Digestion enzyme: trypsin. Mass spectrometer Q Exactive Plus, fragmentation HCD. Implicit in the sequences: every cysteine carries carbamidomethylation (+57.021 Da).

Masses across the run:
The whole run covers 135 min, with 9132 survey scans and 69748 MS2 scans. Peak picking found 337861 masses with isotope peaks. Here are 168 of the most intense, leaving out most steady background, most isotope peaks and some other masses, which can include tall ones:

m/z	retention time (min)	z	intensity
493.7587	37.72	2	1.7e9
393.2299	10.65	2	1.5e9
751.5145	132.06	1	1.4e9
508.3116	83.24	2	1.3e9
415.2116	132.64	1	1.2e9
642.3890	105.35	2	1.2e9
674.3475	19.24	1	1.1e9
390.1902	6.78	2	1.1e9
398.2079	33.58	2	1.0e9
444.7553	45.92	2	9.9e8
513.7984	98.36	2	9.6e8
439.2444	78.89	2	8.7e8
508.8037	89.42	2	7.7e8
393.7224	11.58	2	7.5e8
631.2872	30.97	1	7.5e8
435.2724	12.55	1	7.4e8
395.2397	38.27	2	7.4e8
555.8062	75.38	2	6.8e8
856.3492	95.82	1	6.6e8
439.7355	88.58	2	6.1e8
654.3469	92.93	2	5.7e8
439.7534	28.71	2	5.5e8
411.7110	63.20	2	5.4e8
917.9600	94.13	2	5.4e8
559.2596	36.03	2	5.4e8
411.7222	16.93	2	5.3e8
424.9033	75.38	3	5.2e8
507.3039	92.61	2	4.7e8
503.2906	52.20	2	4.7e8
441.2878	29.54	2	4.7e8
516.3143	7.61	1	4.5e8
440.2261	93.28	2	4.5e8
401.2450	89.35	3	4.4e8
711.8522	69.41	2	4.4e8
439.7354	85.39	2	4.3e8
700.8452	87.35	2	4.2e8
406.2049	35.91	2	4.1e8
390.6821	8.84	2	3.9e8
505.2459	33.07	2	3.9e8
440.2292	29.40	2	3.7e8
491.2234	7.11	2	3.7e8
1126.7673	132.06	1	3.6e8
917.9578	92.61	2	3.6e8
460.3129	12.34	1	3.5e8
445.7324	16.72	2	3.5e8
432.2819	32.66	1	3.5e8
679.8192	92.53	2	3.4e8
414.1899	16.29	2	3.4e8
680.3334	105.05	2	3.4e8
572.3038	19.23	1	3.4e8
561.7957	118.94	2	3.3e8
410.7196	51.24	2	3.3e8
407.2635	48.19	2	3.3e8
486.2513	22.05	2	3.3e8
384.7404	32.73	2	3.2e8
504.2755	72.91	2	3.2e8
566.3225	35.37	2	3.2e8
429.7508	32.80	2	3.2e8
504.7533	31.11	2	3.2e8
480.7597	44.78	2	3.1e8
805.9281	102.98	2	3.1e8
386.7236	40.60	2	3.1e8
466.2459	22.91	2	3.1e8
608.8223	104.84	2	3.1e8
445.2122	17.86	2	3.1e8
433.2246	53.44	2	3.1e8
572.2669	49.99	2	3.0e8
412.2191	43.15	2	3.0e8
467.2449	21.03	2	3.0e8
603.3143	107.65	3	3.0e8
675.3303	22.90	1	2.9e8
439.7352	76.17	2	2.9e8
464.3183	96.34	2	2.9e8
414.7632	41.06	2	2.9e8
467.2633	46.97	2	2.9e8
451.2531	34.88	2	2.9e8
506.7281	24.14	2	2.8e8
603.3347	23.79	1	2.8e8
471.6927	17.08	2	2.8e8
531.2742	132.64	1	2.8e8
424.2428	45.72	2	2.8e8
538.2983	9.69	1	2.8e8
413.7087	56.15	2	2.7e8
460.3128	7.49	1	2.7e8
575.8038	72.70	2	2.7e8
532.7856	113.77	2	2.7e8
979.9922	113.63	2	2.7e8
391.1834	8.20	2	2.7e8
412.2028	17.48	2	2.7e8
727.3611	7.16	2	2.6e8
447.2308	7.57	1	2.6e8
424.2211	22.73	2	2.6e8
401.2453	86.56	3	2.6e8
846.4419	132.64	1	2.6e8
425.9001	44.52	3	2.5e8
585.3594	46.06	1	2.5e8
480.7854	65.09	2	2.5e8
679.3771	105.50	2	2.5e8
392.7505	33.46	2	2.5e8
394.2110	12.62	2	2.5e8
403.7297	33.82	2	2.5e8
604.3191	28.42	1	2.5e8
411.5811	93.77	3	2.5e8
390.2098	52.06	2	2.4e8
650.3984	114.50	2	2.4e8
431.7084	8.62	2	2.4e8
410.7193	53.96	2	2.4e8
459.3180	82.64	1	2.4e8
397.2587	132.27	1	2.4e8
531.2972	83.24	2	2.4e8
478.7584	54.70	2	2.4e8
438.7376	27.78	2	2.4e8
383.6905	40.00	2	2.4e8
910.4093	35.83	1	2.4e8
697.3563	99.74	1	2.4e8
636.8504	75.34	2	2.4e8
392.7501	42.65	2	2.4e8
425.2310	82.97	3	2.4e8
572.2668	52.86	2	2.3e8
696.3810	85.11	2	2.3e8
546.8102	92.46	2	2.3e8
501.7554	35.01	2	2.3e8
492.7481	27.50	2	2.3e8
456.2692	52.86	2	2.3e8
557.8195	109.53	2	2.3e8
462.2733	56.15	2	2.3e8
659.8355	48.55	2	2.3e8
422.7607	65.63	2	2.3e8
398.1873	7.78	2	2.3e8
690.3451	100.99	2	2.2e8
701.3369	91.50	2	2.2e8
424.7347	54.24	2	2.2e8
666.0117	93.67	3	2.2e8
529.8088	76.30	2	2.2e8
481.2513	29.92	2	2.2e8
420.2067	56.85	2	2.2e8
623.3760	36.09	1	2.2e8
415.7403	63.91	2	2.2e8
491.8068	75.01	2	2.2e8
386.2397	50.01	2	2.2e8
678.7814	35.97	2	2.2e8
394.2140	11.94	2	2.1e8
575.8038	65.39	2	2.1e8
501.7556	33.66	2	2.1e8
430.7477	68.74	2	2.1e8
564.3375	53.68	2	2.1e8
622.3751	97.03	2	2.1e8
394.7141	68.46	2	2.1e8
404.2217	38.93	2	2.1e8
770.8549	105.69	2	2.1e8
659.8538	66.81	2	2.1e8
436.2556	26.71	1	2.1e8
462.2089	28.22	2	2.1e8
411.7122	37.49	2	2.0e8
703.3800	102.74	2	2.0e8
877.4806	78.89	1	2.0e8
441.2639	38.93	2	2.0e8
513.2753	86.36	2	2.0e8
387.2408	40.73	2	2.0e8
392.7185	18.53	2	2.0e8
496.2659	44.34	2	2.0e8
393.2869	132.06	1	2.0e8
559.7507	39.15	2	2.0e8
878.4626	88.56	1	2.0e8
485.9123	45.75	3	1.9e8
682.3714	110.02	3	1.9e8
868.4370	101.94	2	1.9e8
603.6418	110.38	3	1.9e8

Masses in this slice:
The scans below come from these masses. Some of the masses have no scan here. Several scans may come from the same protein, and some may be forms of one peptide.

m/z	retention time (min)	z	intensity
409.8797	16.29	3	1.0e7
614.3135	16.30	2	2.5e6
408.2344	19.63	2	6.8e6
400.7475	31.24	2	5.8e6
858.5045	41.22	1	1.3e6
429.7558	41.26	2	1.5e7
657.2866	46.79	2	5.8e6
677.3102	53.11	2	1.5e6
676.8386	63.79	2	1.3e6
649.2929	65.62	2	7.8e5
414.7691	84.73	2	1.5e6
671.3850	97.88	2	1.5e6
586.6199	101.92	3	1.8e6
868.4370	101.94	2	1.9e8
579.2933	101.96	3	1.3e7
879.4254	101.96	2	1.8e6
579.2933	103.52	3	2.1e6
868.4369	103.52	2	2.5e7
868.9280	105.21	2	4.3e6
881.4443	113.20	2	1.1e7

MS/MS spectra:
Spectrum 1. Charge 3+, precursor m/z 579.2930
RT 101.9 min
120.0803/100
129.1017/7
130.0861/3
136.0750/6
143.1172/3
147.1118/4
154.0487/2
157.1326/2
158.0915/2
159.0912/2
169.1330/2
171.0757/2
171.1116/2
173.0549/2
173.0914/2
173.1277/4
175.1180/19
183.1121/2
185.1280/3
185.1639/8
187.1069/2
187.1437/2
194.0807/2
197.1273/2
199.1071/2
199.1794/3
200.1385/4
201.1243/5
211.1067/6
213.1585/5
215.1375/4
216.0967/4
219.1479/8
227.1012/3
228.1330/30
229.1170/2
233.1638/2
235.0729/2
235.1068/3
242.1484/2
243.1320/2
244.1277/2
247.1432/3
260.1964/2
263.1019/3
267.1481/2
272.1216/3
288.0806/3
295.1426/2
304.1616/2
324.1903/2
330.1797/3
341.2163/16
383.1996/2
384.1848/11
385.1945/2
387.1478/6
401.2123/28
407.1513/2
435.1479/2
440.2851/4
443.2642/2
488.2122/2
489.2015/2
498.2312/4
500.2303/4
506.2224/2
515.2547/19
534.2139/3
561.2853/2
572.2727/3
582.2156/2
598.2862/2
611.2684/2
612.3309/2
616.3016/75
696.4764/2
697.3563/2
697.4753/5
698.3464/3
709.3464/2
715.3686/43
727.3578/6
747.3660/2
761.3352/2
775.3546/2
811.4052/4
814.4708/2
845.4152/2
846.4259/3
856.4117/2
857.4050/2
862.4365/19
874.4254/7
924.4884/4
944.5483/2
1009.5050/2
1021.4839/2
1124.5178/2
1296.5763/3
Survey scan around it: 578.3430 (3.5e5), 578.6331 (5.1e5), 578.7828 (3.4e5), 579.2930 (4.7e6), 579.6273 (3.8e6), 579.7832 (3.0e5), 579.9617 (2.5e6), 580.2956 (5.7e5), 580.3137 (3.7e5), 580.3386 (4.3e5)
Assignment: VQIVGDDFFVTNPER
Probability correct: 99%
Peak assignments: 120.0803 [immonium F], 158.0915 [y1-NH3], 173.0549 [int GD], 173.1277 [int VT-CO], 175.1180 [y1], 183.1121 [int VT-H2O], 185.1639 [int IV-CO], 199.1071 [int PE-CO], 200.1385 [a2], 201.1243 [int VT], 211.1067 [b2-NH3], 213.1585 [int IV], 216.0967 [int TN], 219.1479 [int FV-CO], 227.1012 [int PE], 228.1330 [b2], 235.1068 [int DF-CO], 242.1484 [int QI], 247.1432 [int FV], 263.1019 [int DF], 267.1481 [int FF-CO], 272.1216 [int VGD], 288.0806 [int GDD], 295.1426 [int FF], 304.1616 [y2], 324.1903 [b3-NH3], 341.2163 [b3], 383.1996 [y3-H2O], 384.1848 [y3-NH3], 387.1478 [int VGDD], 401.2123 [y3], 435.1479 [int GDDF], 440.2851 [b4], 498.2312 [y4-NH3], 515.2547 [y4], 598.2862 [y5-H2O], 612.3309 [b6], 616.3016 [y5], 697.3563 [y6-H2O], 698.3464 [y6-NH3], 709.3464 [b7-H2O], 715.3686 [y6], 727.3578 [b7], 845.4152 [y7-NH3], 846.4259 [a8], 856.4117 [b8-H2O], 857.4050 [b8-NH3], 862.4365 [y7], 874.4254 [b8], 1009.5050 [y8], 1021.4839 [b9], 1296.5763 [y11]

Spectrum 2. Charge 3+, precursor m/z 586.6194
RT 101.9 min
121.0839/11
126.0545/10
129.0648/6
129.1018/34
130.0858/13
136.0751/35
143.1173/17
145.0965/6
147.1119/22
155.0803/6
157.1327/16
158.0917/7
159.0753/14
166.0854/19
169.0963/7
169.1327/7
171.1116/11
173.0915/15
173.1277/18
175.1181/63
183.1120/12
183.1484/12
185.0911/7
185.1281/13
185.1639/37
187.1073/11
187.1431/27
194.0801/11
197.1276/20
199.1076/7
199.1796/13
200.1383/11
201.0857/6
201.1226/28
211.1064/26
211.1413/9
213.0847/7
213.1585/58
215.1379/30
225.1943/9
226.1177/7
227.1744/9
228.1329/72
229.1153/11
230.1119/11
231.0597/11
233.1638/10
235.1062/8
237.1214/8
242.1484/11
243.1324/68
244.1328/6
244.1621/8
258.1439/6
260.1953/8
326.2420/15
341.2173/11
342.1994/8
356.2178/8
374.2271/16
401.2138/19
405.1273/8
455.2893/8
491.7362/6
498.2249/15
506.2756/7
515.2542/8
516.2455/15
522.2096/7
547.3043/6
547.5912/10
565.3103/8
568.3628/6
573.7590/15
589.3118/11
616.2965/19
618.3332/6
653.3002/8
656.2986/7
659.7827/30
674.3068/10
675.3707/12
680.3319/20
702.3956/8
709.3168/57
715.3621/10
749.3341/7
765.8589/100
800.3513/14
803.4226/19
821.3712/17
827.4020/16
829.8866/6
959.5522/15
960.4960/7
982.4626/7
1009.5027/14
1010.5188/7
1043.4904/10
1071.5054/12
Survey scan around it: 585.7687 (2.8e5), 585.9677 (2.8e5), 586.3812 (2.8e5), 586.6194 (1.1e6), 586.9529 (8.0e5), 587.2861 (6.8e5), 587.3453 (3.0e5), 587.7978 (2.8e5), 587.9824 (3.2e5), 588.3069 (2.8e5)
Compared with scan 1, the neutral mass is about 21.98 Da heavier. Recurring here: scan 1's b2, b3, y1, y3, y4, y5, y6 and y8. Moved by the same mass: that scan's b7 to 749.3341.
Assignment: VQIVGDDFFVTNPER and a sodium ion in place of a proton (+21.982 Da), position not fixed by the fragments
Probability correct: 90%
Peak assignments: 158.0917 [y1-NH3], 175.1181 [y1], 200.1383 [a2], 211.1064 [b2-NH3], 228.1329 [b2], 341.2173 [b3], 401.2138 [y3], 498.2249 [y4-NH3], 515.2542 [y4], 573.7590 [y9^2], 616.2965 [y5], 659.7827 [y11^2], 709.3168 [y12^2], 715.3621 [y6], 749.3341 [b7], 765.8589 [y13^2], 821.3712 [y14-NH3^2], 829.8866 [y14^2], 1009.5027 [y8]

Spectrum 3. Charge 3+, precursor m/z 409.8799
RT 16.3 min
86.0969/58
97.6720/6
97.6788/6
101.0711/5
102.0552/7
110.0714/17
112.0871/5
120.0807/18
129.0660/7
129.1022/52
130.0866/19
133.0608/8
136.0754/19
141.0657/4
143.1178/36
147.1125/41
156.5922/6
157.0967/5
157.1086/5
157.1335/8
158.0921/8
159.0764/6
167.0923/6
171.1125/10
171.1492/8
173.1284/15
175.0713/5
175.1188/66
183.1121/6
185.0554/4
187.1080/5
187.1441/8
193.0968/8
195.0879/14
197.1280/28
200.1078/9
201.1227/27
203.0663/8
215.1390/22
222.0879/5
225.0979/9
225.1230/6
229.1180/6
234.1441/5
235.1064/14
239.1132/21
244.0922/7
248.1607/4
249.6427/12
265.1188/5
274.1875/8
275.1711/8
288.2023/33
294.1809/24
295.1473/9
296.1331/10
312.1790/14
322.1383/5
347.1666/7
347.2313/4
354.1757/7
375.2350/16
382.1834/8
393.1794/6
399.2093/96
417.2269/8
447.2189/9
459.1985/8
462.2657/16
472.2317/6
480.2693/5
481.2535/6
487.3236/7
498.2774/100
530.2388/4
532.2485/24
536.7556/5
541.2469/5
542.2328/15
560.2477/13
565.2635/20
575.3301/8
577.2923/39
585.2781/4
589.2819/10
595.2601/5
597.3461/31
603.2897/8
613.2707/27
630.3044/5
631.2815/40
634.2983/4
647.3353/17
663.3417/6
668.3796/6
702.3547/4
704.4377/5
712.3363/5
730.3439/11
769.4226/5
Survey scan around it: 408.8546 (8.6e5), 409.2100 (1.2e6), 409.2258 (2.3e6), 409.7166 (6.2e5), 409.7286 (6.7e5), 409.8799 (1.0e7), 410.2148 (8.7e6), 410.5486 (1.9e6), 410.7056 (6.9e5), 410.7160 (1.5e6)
Assignment: THGYTAVVSHR
Probability correct: 99%
Peak assignments: 110.0714 [immonium H], 112.0871 [immonium R-NH3], 136.0754 [immonium Y], 156.5922 [y2^2], 157.1086 [y1-H2O], 158.0921 [y1-NH3], 175.1188 [y1], 200.1078 [y3^2], 239.1132 [b2], 249.6427 [y4^2], 295.1473 [y2-NH3], 296.1331 [b3], 312.1790 [y2], 322.1383 [int GYT], 382.1834 [y3-NH3], 393.1794 [int GYTA], 399.2093 [y3], 459.1985 [b4], 480.2693 [y4-H2O], 481.2535 [y4-NH3], 498.2774 [y4], 532.2485 [a5], 542.2328 [b5-H2O], 560.2477 [b5], 597.3461 [y5], 603.2897 [a6], 613.2707 [b6-H2O], 631.2815 [b6], 668.3796 [y6], 702.3547 [a7], 712.3363 [b7-H2O], 730.3439 [b7], 769.4226 [y7]

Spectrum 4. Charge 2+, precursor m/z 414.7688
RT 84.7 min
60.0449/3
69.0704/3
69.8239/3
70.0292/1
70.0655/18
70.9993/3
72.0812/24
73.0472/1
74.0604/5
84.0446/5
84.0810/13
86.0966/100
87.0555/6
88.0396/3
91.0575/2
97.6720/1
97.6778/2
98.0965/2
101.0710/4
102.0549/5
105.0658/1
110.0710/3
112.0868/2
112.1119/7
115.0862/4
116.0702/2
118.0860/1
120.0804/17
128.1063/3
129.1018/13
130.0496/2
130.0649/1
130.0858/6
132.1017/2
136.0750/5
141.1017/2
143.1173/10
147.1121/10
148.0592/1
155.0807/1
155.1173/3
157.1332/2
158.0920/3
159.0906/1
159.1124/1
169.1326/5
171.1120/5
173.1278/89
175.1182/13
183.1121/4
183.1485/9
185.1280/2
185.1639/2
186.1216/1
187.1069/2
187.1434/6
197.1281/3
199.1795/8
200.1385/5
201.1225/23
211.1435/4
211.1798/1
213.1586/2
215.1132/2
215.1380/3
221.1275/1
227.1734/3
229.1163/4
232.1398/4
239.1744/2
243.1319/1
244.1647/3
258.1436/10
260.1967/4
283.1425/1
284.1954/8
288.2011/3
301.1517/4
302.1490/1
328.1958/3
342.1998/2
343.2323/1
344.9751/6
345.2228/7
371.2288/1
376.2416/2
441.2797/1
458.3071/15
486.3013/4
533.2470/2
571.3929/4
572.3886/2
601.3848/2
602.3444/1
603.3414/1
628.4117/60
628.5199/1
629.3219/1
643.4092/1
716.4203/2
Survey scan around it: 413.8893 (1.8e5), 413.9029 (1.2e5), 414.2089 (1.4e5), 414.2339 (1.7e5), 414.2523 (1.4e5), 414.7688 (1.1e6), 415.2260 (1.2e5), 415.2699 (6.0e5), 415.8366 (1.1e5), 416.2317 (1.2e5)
Assignment: SIGLLLGR
Probability correct: 90%
Peak assignments: 60.0449 [a1], 86.0966 [immonium L/I], 112.0868 [immonium R-NH3], 143.1173 [int IG-CO], 158.0920 [y1-NH3], 171.1120 [int IG], 173.1278 [a2], 175.1182 [y1], 183.1121 [b2-H2O], 199.1795 [int LL-CO], 201.1225 [b2], 215.1132 [y2-NH3], 227.1734 [int LL], 232.1398 [y2], 258.1436 [b3], 284.1954 [int IGL], 328.1958 [y3-NH3], 343.2323 [a4], 345.2228 [y3], 371.2288 [b4], 441.2797 [y4-NH3], 458.3071 [y4], 571.3929 [y5], 628.4117 [y6]

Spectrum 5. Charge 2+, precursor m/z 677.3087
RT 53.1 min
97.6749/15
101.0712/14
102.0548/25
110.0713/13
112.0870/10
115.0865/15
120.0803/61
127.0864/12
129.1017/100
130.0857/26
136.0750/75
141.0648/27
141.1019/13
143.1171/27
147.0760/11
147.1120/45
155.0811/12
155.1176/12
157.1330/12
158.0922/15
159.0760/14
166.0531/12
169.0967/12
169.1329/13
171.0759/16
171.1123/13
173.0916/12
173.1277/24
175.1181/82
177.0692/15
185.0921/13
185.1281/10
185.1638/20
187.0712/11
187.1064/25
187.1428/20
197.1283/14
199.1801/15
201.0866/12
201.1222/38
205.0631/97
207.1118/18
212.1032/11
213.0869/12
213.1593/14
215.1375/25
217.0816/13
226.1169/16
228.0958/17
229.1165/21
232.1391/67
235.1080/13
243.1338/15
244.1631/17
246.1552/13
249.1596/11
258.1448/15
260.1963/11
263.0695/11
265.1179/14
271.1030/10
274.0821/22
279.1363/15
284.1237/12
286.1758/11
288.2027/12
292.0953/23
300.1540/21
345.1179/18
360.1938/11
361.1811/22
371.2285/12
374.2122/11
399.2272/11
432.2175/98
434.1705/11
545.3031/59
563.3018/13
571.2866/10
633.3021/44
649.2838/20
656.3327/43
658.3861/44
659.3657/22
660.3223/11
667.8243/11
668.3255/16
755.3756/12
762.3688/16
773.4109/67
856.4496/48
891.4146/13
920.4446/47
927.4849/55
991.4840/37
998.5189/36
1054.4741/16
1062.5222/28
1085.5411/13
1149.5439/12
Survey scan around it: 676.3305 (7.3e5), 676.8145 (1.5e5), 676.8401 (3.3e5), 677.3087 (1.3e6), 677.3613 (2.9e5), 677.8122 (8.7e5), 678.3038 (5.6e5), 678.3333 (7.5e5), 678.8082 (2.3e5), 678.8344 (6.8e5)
Assignment: M(ox)GSAAM(ox)DLIAEGR
Probability correct: 99%
Peak assignments: 102.0548 [immonium E], 112.0870 [immonium R-NH3], 141.0648 [b2-CH4SO], 158.0922 [y1-NH3], 175.1181 [y1], 177.0692 [a2], 205.0631 [b2], 228.0958 [b3-CH4SO], 232.1391 [y2], 274.0821 [b3-H2O], 292.0953 [b3], 345.1179 [b4-H2O], 361.1811 [y3], 432.2175 [y4], 434.1705 [b5], 545.3031 [y5], 658.3861 [y6], 773.4109 [y7], 856.4496 [y8-CH4SO], 920.4446 [y8], 927.4849 [y9-CH4SO], 991.4840 [y9], 998.5189 [y10-CH4SO], 1062.5222 [y10], 1149.5439 [y11]

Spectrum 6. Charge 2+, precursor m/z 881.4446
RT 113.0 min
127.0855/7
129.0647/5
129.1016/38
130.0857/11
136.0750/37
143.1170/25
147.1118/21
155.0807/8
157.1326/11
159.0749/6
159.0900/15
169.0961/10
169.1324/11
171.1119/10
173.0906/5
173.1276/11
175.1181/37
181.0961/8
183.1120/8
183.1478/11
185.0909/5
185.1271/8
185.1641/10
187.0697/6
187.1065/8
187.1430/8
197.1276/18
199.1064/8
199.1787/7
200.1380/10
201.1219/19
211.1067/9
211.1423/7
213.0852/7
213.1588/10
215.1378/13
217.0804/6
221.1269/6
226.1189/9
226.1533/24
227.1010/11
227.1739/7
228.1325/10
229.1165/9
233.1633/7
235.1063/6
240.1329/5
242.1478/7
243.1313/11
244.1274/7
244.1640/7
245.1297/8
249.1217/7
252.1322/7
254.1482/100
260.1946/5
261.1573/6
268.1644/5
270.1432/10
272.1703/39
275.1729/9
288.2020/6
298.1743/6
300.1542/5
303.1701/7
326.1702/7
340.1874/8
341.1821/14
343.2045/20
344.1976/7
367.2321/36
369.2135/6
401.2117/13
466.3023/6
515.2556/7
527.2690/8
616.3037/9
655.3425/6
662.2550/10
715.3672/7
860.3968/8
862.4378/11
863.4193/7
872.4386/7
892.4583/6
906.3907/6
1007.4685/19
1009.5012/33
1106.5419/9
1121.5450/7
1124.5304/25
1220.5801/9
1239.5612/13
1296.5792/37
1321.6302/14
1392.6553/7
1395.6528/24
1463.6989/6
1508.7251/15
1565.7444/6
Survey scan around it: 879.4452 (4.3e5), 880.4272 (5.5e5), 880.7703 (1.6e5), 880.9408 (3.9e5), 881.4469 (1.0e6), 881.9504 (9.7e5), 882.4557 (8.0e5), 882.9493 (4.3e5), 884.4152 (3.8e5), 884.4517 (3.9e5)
Compared with scan 1, this peptide measures about 26.02 Da heavier. Shared peaks include scan 1's y1, y3, y4, y5, y6, y7, y8 and y11. Moved by the same mass: scan 1's b2 to 254.1482, b3 to 367.2321, b4 to 466.3023.
Assignment: (+26)-VQIVGDDFFVTNPER
Probability correct: 85%
Peak assignments: 175.1181 [y1], 226.1533 [a2], 254.1482 [b2], 367.2321 [b3], 401.2117 [y3], 466.3023 [b4], 515.2556 [y4], 616.3037 [y5], 715.3672 [y6], 862.4378 [y7], 872.4386 [precursor-H2O^2], 1009.5012 [y8], 1124.5304 [y9], 1239.5612 [y10], 1296.5792 [y11], 1395.6528 [y12], 1508.7251 [y13]

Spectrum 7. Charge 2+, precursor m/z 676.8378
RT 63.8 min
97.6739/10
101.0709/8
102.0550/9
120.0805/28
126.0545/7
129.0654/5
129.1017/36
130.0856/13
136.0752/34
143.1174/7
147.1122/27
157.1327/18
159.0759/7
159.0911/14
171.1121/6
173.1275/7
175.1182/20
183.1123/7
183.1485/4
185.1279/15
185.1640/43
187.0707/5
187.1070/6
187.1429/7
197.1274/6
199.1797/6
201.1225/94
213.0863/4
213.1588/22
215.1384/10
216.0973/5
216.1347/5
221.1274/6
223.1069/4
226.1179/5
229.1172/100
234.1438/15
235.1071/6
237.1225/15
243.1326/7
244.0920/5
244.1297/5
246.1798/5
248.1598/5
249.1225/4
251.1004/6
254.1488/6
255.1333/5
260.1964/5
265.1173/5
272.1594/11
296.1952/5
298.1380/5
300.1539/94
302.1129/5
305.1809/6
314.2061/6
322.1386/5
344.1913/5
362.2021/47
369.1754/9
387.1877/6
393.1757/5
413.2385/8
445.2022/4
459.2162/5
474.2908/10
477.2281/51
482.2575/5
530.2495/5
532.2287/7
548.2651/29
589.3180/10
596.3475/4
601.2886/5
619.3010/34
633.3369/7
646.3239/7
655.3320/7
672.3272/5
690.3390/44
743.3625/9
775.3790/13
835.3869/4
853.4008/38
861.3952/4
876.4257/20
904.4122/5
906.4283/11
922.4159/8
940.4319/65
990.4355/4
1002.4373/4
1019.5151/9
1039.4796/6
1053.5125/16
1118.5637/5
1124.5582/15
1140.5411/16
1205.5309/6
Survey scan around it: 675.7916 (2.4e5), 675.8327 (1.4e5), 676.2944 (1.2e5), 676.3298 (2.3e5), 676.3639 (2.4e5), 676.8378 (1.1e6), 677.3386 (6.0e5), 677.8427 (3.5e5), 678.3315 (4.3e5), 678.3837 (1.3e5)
Assignment: DIALSYAAAN(deam)GGTK
Probability correct: 99%
Peak assignments: 129.1017 [y1-H2O], 130.0856 [y1-NH3], 136.0752 [immonium Y], 147.1122 [y1], 157.1327 [int IA-CO], 159.0759 [int GT], 185.1279 [int IA], 187.0707 [int AN(deam)], 201.1225 [a2], 216.0973 [int GGT], 223.1069 [int SY-CO], 229.1172 [b2], 235.1071 [int YA], 244.0920 [int AN(deam)G], 248.1598 [y2], 251.1004 [int SY], 272.1594 [a3], 300.1539 [b3], 305.1809 [y3], 322.1386 [int SYA], 344.1913 [y4-H2O], 362.2021 [y4], 393.1757 [int SYAA], 413.2385 [b4], 459.2162 [y5-H2O], 477.2281 [y5], 482.2575 [b5-H2O], 530.2495 [y6-H2O], 548.2651 [y6], 601.2886 [y7-H2O], 619.3010 [y7], 672.3272 [y8-H2O], 690.3390 [y8], 835.3869 [y9-H2O], 853.4008 [y9], 922.4159 [y10-H2O], 940.4319 [y10], 1053.5125 [y11], 1124.5582 [y12]

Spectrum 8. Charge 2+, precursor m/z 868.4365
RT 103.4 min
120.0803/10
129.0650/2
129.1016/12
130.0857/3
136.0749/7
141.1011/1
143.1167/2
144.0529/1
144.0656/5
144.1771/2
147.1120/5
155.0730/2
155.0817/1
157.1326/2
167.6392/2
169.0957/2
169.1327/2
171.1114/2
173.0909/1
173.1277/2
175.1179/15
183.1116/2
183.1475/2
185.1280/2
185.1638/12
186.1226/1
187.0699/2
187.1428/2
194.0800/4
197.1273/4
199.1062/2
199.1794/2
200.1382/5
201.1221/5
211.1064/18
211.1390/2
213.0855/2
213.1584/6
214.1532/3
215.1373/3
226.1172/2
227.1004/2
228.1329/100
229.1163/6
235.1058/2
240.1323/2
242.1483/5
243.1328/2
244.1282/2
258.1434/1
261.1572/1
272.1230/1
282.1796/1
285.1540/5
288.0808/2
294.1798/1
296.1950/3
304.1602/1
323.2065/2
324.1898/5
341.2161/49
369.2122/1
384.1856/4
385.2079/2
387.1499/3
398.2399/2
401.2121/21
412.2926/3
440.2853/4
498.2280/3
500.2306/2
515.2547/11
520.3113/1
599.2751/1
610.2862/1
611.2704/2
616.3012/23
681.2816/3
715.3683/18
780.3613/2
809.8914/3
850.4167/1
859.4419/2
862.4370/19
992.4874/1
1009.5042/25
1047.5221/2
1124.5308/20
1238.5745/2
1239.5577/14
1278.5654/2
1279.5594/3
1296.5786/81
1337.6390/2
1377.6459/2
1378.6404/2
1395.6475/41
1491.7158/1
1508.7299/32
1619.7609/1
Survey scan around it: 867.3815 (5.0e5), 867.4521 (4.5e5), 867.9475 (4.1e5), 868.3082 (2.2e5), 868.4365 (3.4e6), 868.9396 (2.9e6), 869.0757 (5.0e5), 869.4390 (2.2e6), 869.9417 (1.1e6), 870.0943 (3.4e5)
The same neutral mass as scan 1, at another charge, but 2 min later. Recurring here: that scan's y2, y3, y4, y5, y6, y7, y8 and y11.
Assignment: VQIVGDDFFVTNPER
Probability correct: 99%
Peak assignments: 120.0803 [immonium F], 173.1277 [int VT-CO], 175.1179 [y1], 183.1116 [int VT-H2O], 185.1638 [int IV-CO], 199.1062 [int PE-CO], 200.1382 [a2], 201.1221 [int VT], 211.1064 [b2-NH3], 213.1584 [int IV], 214.1532 [int QI-CO], 227.1004 [int PE], 228.1329 [b2], 242.1483 [int QI], 272.1230 [int VGD], 288.0808 [int GDD], 304.1602 [y2], 323.2065 [b3-H2O], 324.1898 [b3-NH3], 341.2161 [b3], 384.1856 [y3-NH3], 385.2079 [int IVGD], 387.1499 [int VGDD], 398.2399 [int QIVG], 401.2121 [y3], 412.2926 [a4], 440.2853 [b4], 498.2280 [y4-NH3], 515.2547 [y4], 599.2751 [y5-NH3], 616.3012 [y5], 715.3683 [y6], 809.8914 [y14-H2O^2], 862.4370 [y7], 992.4874 [y8-NH3], 1009.5042 [y8], 1124.5308 [y9], 1239.5577 [y10], 1278.5654 [y11-H2O], 1279.5594 [y11-NH3], 1296.5786 [y11], 1377.6459 [y12-H2O], 1378.6404 [y12-H2O M+1], 1395.6475 [y12], 1491.7158 [y13-NH3], 1508.7299 [y13], 1619.7609 [y14-NH3]

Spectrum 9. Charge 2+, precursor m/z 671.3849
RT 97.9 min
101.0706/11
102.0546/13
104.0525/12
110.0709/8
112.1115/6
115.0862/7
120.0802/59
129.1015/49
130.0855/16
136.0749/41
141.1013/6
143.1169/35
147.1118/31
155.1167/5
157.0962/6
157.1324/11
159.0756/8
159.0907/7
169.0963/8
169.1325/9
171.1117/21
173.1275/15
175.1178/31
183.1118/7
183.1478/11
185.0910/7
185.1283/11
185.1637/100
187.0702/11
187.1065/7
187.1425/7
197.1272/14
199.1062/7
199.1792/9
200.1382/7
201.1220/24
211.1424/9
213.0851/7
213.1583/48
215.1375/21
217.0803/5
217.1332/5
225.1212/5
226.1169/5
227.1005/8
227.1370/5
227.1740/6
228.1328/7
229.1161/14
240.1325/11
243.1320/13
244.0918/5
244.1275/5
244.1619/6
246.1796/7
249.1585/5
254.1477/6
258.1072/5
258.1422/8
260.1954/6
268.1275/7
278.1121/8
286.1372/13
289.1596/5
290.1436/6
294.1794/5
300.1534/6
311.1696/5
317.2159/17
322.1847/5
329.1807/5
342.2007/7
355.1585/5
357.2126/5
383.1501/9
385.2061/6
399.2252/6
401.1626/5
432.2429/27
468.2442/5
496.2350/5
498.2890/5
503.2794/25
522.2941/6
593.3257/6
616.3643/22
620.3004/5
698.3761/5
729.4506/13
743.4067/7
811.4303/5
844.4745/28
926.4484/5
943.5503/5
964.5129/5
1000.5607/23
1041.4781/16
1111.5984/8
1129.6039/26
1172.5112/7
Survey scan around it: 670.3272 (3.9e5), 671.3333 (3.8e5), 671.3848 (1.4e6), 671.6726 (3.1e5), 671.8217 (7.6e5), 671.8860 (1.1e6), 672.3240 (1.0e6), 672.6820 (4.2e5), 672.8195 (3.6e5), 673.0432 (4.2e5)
Assignment: LVEGVN(deam)ILAN(deam)AVK
Probability correct: 99%
Peak assignments: 102.0546 [immonium E], 129.1015 [y1-H2O], 130.0855 [y1-NH3], 147.1118 [y1], 185.1637 [a2], 213.1583 [b2], 246.1796 [y2], 258.1072 [int AN(deam)A], 268.1275 [int VEG-H2O], 286.1372 [int VEG], 300.1534 [int LAN(deam)], 317.2159 [y3], 342.2007 [b3], 385.2061 [int VEGV], 399.2252 [b4], 401.1626 [int EGVN(deam)], 432.2429 [y4], 498.2890 [b5], 503.2794 [y5], 616.3643 [y6], 729.4506 [y7], 844.4745 [y8], 1000.5607 [y10], 1111.5984 [y11-H2O], 1129.6039 [y11]

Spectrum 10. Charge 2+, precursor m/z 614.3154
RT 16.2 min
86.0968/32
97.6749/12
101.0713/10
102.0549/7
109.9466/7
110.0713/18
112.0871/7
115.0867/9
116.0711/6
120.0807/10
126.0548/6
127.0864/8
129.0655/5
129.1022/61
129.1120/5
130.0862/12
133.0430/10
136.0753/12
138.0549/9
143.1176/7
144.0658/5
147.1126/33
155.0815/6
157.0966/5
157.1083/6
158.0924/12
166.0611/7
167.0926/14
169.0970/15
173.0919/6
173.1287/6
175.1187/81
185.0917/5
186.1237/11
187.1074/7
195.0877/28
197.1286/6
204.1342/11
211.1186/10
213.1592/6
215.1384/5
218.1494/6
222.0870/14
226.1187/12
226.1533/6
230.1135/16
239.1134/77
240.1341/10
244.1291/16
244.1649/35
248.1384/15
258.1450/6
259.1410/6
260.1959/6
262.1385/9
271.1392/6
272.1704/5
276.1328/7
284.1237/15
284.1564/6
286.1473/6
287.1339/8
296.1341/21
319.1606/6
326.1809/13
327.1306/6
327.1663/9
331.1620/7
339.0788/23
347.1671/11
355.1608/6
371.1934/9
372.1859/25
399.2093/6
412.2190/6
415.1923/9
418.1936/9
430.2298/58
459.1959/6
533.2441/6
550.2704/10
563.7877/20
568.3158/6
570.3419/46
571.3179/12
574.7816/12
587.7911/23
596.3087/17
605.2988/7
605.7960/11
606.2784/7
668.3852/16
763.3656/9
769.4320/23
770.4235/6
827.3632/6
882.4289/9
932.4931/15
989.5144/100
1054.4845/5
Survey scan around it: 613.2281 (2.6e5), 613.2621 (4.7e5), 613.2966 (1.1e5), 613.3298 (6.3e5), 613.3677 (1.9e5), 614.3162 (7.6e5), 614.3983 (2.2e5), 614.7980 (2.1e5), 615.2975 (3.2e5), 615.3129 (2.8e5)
Same neutral mass as scan 3, in a different charge state and at about the same time. The peaks in common include scan 3's b2, b3, b4, y1, y3, y6 and y7.
Assignment: THGYTAVVSHR
Probability correct: 99%
Peak assignments: 110.0713 [immonium H], 112.0871 [immonium R-NH3], 129.1120 [immonium R], 136.0753 [immonium Y], 157.1083 [y1-H2O], 158.0924 [y1-NH3], 175.1187 [y1], 211.1186 [a2], 239.1134 [b2], 296.1341 [b3], 326.1809 [y6-NH3^2], 399.2093 [y3], 459.1959 [b4], 563.7877 [y10^2], 605.7960 [precursor-NH3^2], 668.3852 [y6], 769.4320 [y7], 932.4931 [y8], 989.5144 [y9]

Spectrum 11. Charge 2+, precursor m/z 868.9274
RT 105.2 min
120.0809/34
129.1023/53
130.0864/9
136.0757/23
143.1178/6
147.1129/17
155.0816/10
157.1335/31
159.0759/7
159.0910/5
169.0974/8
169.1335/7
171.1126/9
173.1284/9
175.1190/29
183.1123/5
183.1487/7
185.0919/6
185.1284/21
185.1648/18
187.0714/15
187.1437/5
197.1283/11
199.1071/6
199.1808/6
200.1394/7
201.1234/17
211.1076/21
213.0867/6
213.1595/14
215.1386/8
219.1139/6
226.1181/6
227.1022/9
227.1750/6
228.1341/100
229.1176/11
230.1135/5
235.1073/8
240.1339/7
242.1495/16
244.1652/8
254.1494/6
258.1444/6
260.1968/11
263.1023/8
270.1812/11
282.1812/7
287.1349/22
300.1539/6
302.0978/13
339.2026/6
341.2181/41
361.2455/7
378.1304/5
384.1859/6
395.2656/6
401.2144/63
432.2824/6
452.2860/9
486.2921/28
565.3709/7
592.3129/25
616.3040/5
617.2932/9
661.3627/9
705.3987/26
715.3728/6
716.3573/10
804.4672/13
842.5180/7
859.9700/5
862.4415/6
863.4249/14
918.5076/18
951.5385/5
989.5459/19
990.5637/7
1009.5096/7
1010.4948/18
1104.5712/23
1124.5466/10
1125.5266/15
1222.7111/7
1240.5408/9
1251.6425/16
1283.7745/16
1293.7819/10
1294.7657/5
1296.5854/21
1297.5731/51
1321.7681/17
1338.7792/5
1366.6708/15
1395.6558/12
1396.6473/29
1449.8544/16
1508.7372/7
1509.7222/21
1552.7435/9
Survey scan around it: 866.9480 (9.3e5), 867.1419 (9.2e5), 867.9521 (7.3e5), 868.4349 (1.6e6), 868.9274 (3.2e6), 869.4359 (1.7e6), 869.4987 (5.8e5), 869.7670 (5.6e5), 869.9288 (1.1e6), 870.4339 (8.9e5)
Relative to scan 8, the neutral mass is about 0.98 Da heavier. The peaks in common include that scan's b2, b3, y1 and y3. Shifted by that mass: that scan's y5 to 617.2932, y6 to 716.3573, y7 to 863.4249, y8 to 1010.4948, y9 to 1125.5266.
Assignment: VQIVGDDFFVTN(deam)PER
Probability correct: 95%
Peak assignments: 120.0809 [immonium F], 175.1190 [y1], 200.1394 [a2], 211.1076 [b2-NH3], 228.1341 [b2], 270.1812 [int IVG], 287.1349 [y2-NH3], 341.2181 [b3], 378.1304 [int DDF], 384.1859 [y3-NH3], 401.2144 [y3], 617.2932 [y5], 716.3573 [y6], 863.4249 [y7], 1010.4948 [y8], 1125.5266 [y9], 1240.5408 [y10], 1297.5731 [y11], 1396.6473 [y12], 1509.7222 [y13]

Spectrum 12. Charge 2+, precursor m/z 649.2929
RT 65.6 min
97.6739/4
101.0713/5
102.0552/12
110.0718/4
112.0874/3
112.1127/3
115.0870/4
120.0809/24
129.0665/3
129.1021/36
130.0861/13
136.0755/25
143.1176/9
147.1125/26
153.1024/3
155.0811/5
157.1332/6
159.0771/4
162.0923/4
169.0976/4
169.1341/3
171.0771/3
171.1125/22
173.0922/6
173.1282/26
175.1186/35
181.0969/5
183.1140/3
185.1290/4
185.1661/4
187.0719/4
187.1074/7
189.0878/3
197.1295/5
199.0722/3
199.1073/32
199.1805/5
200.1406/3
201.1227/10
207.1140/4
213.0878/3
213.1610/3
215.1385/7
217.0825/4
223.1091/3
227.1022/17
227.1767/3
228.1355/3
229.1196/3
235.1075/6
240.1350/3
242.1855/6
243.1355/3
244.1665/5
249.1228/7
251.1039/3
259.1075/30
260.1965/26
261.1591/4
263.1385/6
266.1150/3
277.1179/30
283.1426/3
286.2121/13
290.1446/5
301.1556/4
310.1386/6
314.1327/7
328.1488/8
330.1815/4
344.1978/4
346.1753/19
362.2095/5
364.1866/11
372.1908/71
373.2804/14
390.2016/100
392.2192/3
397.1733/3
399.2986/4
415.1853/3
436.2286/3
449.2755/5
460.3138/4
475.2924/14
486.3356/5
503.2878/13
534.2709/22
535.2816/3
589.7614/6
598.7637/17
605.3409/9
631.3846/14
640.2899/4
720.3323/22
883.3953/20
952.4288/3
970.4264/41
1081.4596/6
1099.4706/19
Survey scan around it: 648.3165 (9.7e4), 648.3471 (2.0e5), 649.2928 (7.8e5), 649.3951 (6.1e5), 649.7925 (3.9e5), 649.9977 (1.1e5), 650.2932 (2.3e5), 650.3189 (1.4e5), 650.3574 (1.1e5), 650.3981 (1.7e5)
Assignment: TPESYADMLDR
Probability correct: 99%
Peak assignments: 102.0552 [immonium E], 112.0874 [immonium R-NH3], 136.0755 [immonium Y], 171.1125 [a2], 175.1186 [y1], 181.0969 [b2-H2O], 199.1073 [b2], 290.1446 [y2], 310.1386 [b3-H2O], 314.1327 [int PES], 328.1488 [b3], 397.1733 [b4-H2O], 415.1853 [b4], 534.2709 [y4], 589.7614 [y10-H2O^2], 598.7637 [y10^2], 720.3323 [y6], 883.3953 [y7], 970.4264 [y8], 1081.4596 [y9-H2O], 1099.4706 [y9]

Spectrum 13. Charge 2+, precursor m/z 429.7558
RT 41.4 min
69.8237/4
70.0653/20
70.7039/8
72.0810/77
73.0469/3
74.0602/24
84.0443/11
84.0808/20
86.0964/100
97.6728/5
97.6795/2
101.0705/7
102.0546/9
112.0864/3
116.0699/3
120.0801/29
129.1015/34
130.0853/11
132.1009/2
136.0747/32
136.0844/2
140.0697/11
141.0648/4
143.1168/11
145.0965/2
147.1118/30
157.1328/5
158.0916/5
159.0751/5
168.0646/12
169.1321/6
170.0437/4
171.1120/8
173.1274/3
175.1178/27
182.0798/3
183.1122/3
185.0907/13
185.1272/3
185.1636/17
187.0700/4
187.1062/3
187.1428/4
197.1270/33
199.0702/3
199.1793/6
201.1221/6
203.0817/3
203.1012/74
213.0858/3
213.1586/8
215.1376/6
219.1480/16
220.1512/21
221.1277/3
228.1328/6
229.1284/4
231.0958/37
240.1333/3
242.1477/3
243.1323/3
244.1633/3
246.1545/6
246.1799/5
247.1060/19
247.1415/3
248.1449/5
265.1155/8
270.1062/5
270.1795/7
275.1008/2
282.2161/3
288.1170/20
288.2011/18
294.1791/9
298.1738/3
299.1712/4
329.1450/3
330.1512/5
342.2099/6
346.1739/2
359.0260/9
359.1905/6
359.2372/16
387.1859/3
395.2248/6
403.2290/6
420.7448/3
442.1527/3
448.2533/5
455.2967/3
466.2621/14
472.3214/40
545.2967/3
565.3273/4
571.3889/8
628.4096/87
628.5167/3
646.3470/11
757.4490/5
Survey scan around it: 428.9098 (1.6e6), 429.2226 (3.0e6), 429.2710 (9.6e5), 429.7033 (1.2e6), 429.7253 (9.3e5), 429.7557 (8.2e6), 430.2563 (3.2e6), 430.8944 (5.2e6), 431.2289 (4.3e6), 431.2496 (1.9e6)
Assignment: TEGVILAR
Probability correct: 99%
Peak assignments: 72.0810 [immonium V], 74.0602 [a1], 84.0443 [immonium E-H2O], 86.0964 [immonium L/I], 102.0546 [immonium E], 112.0864 [immonium R-NH3], 157.1328 [int LA-CO], 158.0916 [y1-NH3], 159.0751 [int EG-CO], 175.1178 [y1], 185.1272 [int LA], 185.1636 [int VI-CO], 187.0700 [int EG], 203.1012 [a2], 213.0858 [b2-H2O], 213.1586 [int VI], 229.1284 [y2-NH3], 231.0958 [b2], 246.1545 [y2], 270.1062 [b3-H2O], 270.1795 [int GVI], 288.1170 [b3], 342.2099 [y3-NH3], 359.1905 [a4], 359.2372 [y3], 387.1859 [b4], 420.7448 [precursor-H2O^2], 455.2967 [y4-NH3], 472.3214 [y4], 571.3889 [y5], 628.4096 [y6], 757.4490 [y7]

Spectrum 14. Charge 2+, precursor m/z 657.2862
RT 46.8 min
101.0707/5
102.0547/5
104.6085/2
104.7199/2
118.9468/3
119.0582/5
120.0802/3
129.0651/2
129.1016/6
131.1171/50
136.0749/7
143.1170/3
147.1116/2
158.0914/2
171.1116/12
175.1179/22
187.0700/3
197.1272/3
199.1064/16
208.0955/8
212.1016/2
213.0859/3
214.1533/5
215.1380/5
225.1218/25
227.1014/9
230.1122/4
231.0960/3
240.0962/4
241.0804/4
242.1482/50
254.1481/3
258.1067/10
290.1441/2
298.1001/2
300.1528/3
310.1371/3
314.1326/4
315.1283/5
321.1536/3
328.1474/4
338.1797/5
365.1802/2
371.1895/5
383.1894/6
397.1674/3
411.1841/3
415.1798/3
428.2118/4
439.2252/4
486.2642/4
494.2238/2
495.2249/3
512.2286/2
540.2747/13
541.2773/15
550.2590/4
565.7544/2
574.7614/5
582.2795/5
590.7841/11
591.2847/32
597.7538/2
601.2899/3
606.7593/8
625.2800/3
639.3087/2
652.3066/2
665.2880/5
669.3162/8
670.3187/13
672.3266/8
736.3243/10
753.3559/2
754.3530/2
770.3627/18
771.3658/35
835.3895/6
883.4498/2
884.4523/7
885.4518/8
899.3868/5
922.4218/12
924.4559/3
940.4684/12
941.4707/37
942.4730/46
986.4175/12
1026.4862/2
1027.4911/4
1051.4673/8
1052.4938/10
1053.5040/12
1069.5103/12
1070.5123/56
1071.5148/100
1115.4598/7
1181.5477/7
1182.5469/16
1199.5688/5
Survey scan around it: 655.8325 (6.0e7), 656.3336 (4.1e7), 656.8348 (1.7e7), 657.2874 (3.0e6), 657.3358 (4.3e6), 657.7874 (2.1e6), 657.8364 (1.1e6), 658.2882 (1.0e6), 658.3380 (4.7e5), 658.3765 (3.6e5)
Against scan 12, the neutral mass is about 15.99 Da heavier. The peaks in common include that scan's b2, b3, b4, y1 and y2. Moved by the same mass: that scan's y4 to 550.2590, y6 to 736.3243, y7 to 899.3868, y8 to 986.4175, y9 to 1115.4598.
Assignment: TPESYADM(ox)LDR
Probability correct: 90%
Peak assignments: 102.0547 [immonium E], 136.0749 [immonium Y], 158.0914 [y1-NH3], 171.1116 [a2], 175.1179 [y1], 199.1064 [b2], 290.1441 [y2], 300.1528 [a3], 310.1371 [b3-H2O], 328.1474 [b3], 397.1674 [b4-H2O], 415.1798 [b4], 486.2642 [y4-CH4SO], 550.2590 [y4], 574.7614 [y10-CH4SO^2], 597.7538 [y10-H2O^2], 601.2899 [y5-CH4SO], 606.7593 [y10^2], 625.2800 [precursor-CH4SO^2], 665.2880 [y5], 672.3266 [y6-CH4SO], 736.3243 [y6], 835.3895 [y7-CH4SO], 899.3868 [y7], 922.4218 [y8-CH4SO], 986.4175 [y8], 1051.4673 [y9-CH4SO], 1115.4598 [y9]

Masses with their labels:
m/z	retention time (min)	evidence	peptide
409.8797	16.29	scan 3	THGYTAVVSHR
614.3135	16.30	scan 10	THGYTAVVSHR
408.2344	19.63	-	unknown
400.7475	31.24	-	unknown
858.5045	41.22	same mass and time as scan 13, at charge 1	TEGVILAR
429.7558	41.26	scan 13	TEGVILAR
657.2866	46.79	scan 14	TPESYADM(ox)LDR
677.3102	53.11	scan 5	M(ox)GSAAM(ox)DLIAEGR
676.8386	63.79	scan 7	DIALSYAAAN(deam)GGTK
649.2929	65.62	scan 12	TPESYADMLDR
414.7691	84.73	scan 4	SIGLLLGR
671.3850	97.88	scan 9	LVEGVN(deam)ILAN(deam)AVK
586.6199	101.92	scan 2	VQIVGDDFFVTNPER and a sodium ion in place of a proton (+21.982 Da), position not fixed by the fragments
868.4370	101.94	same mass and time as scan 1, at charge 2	VQIVGDDFFVTNPER
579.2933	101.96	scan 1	VQIVGDDFFVTNPER
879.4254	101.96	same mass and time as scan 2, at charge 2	VQIVGDDFFVTNPER, carrying a sodium ion in place of a proton (+21.982 Da) at an undetermined site
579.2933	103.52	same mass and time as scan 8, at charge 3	VQIVGDDFFVTNPER
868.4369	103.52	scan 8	VQIVGDDFFVTNPER
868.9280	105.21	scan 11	VQIVGDDFFVTN(deam)PER
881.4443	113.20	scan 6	(+26)-VQIVGDDFFVTNPER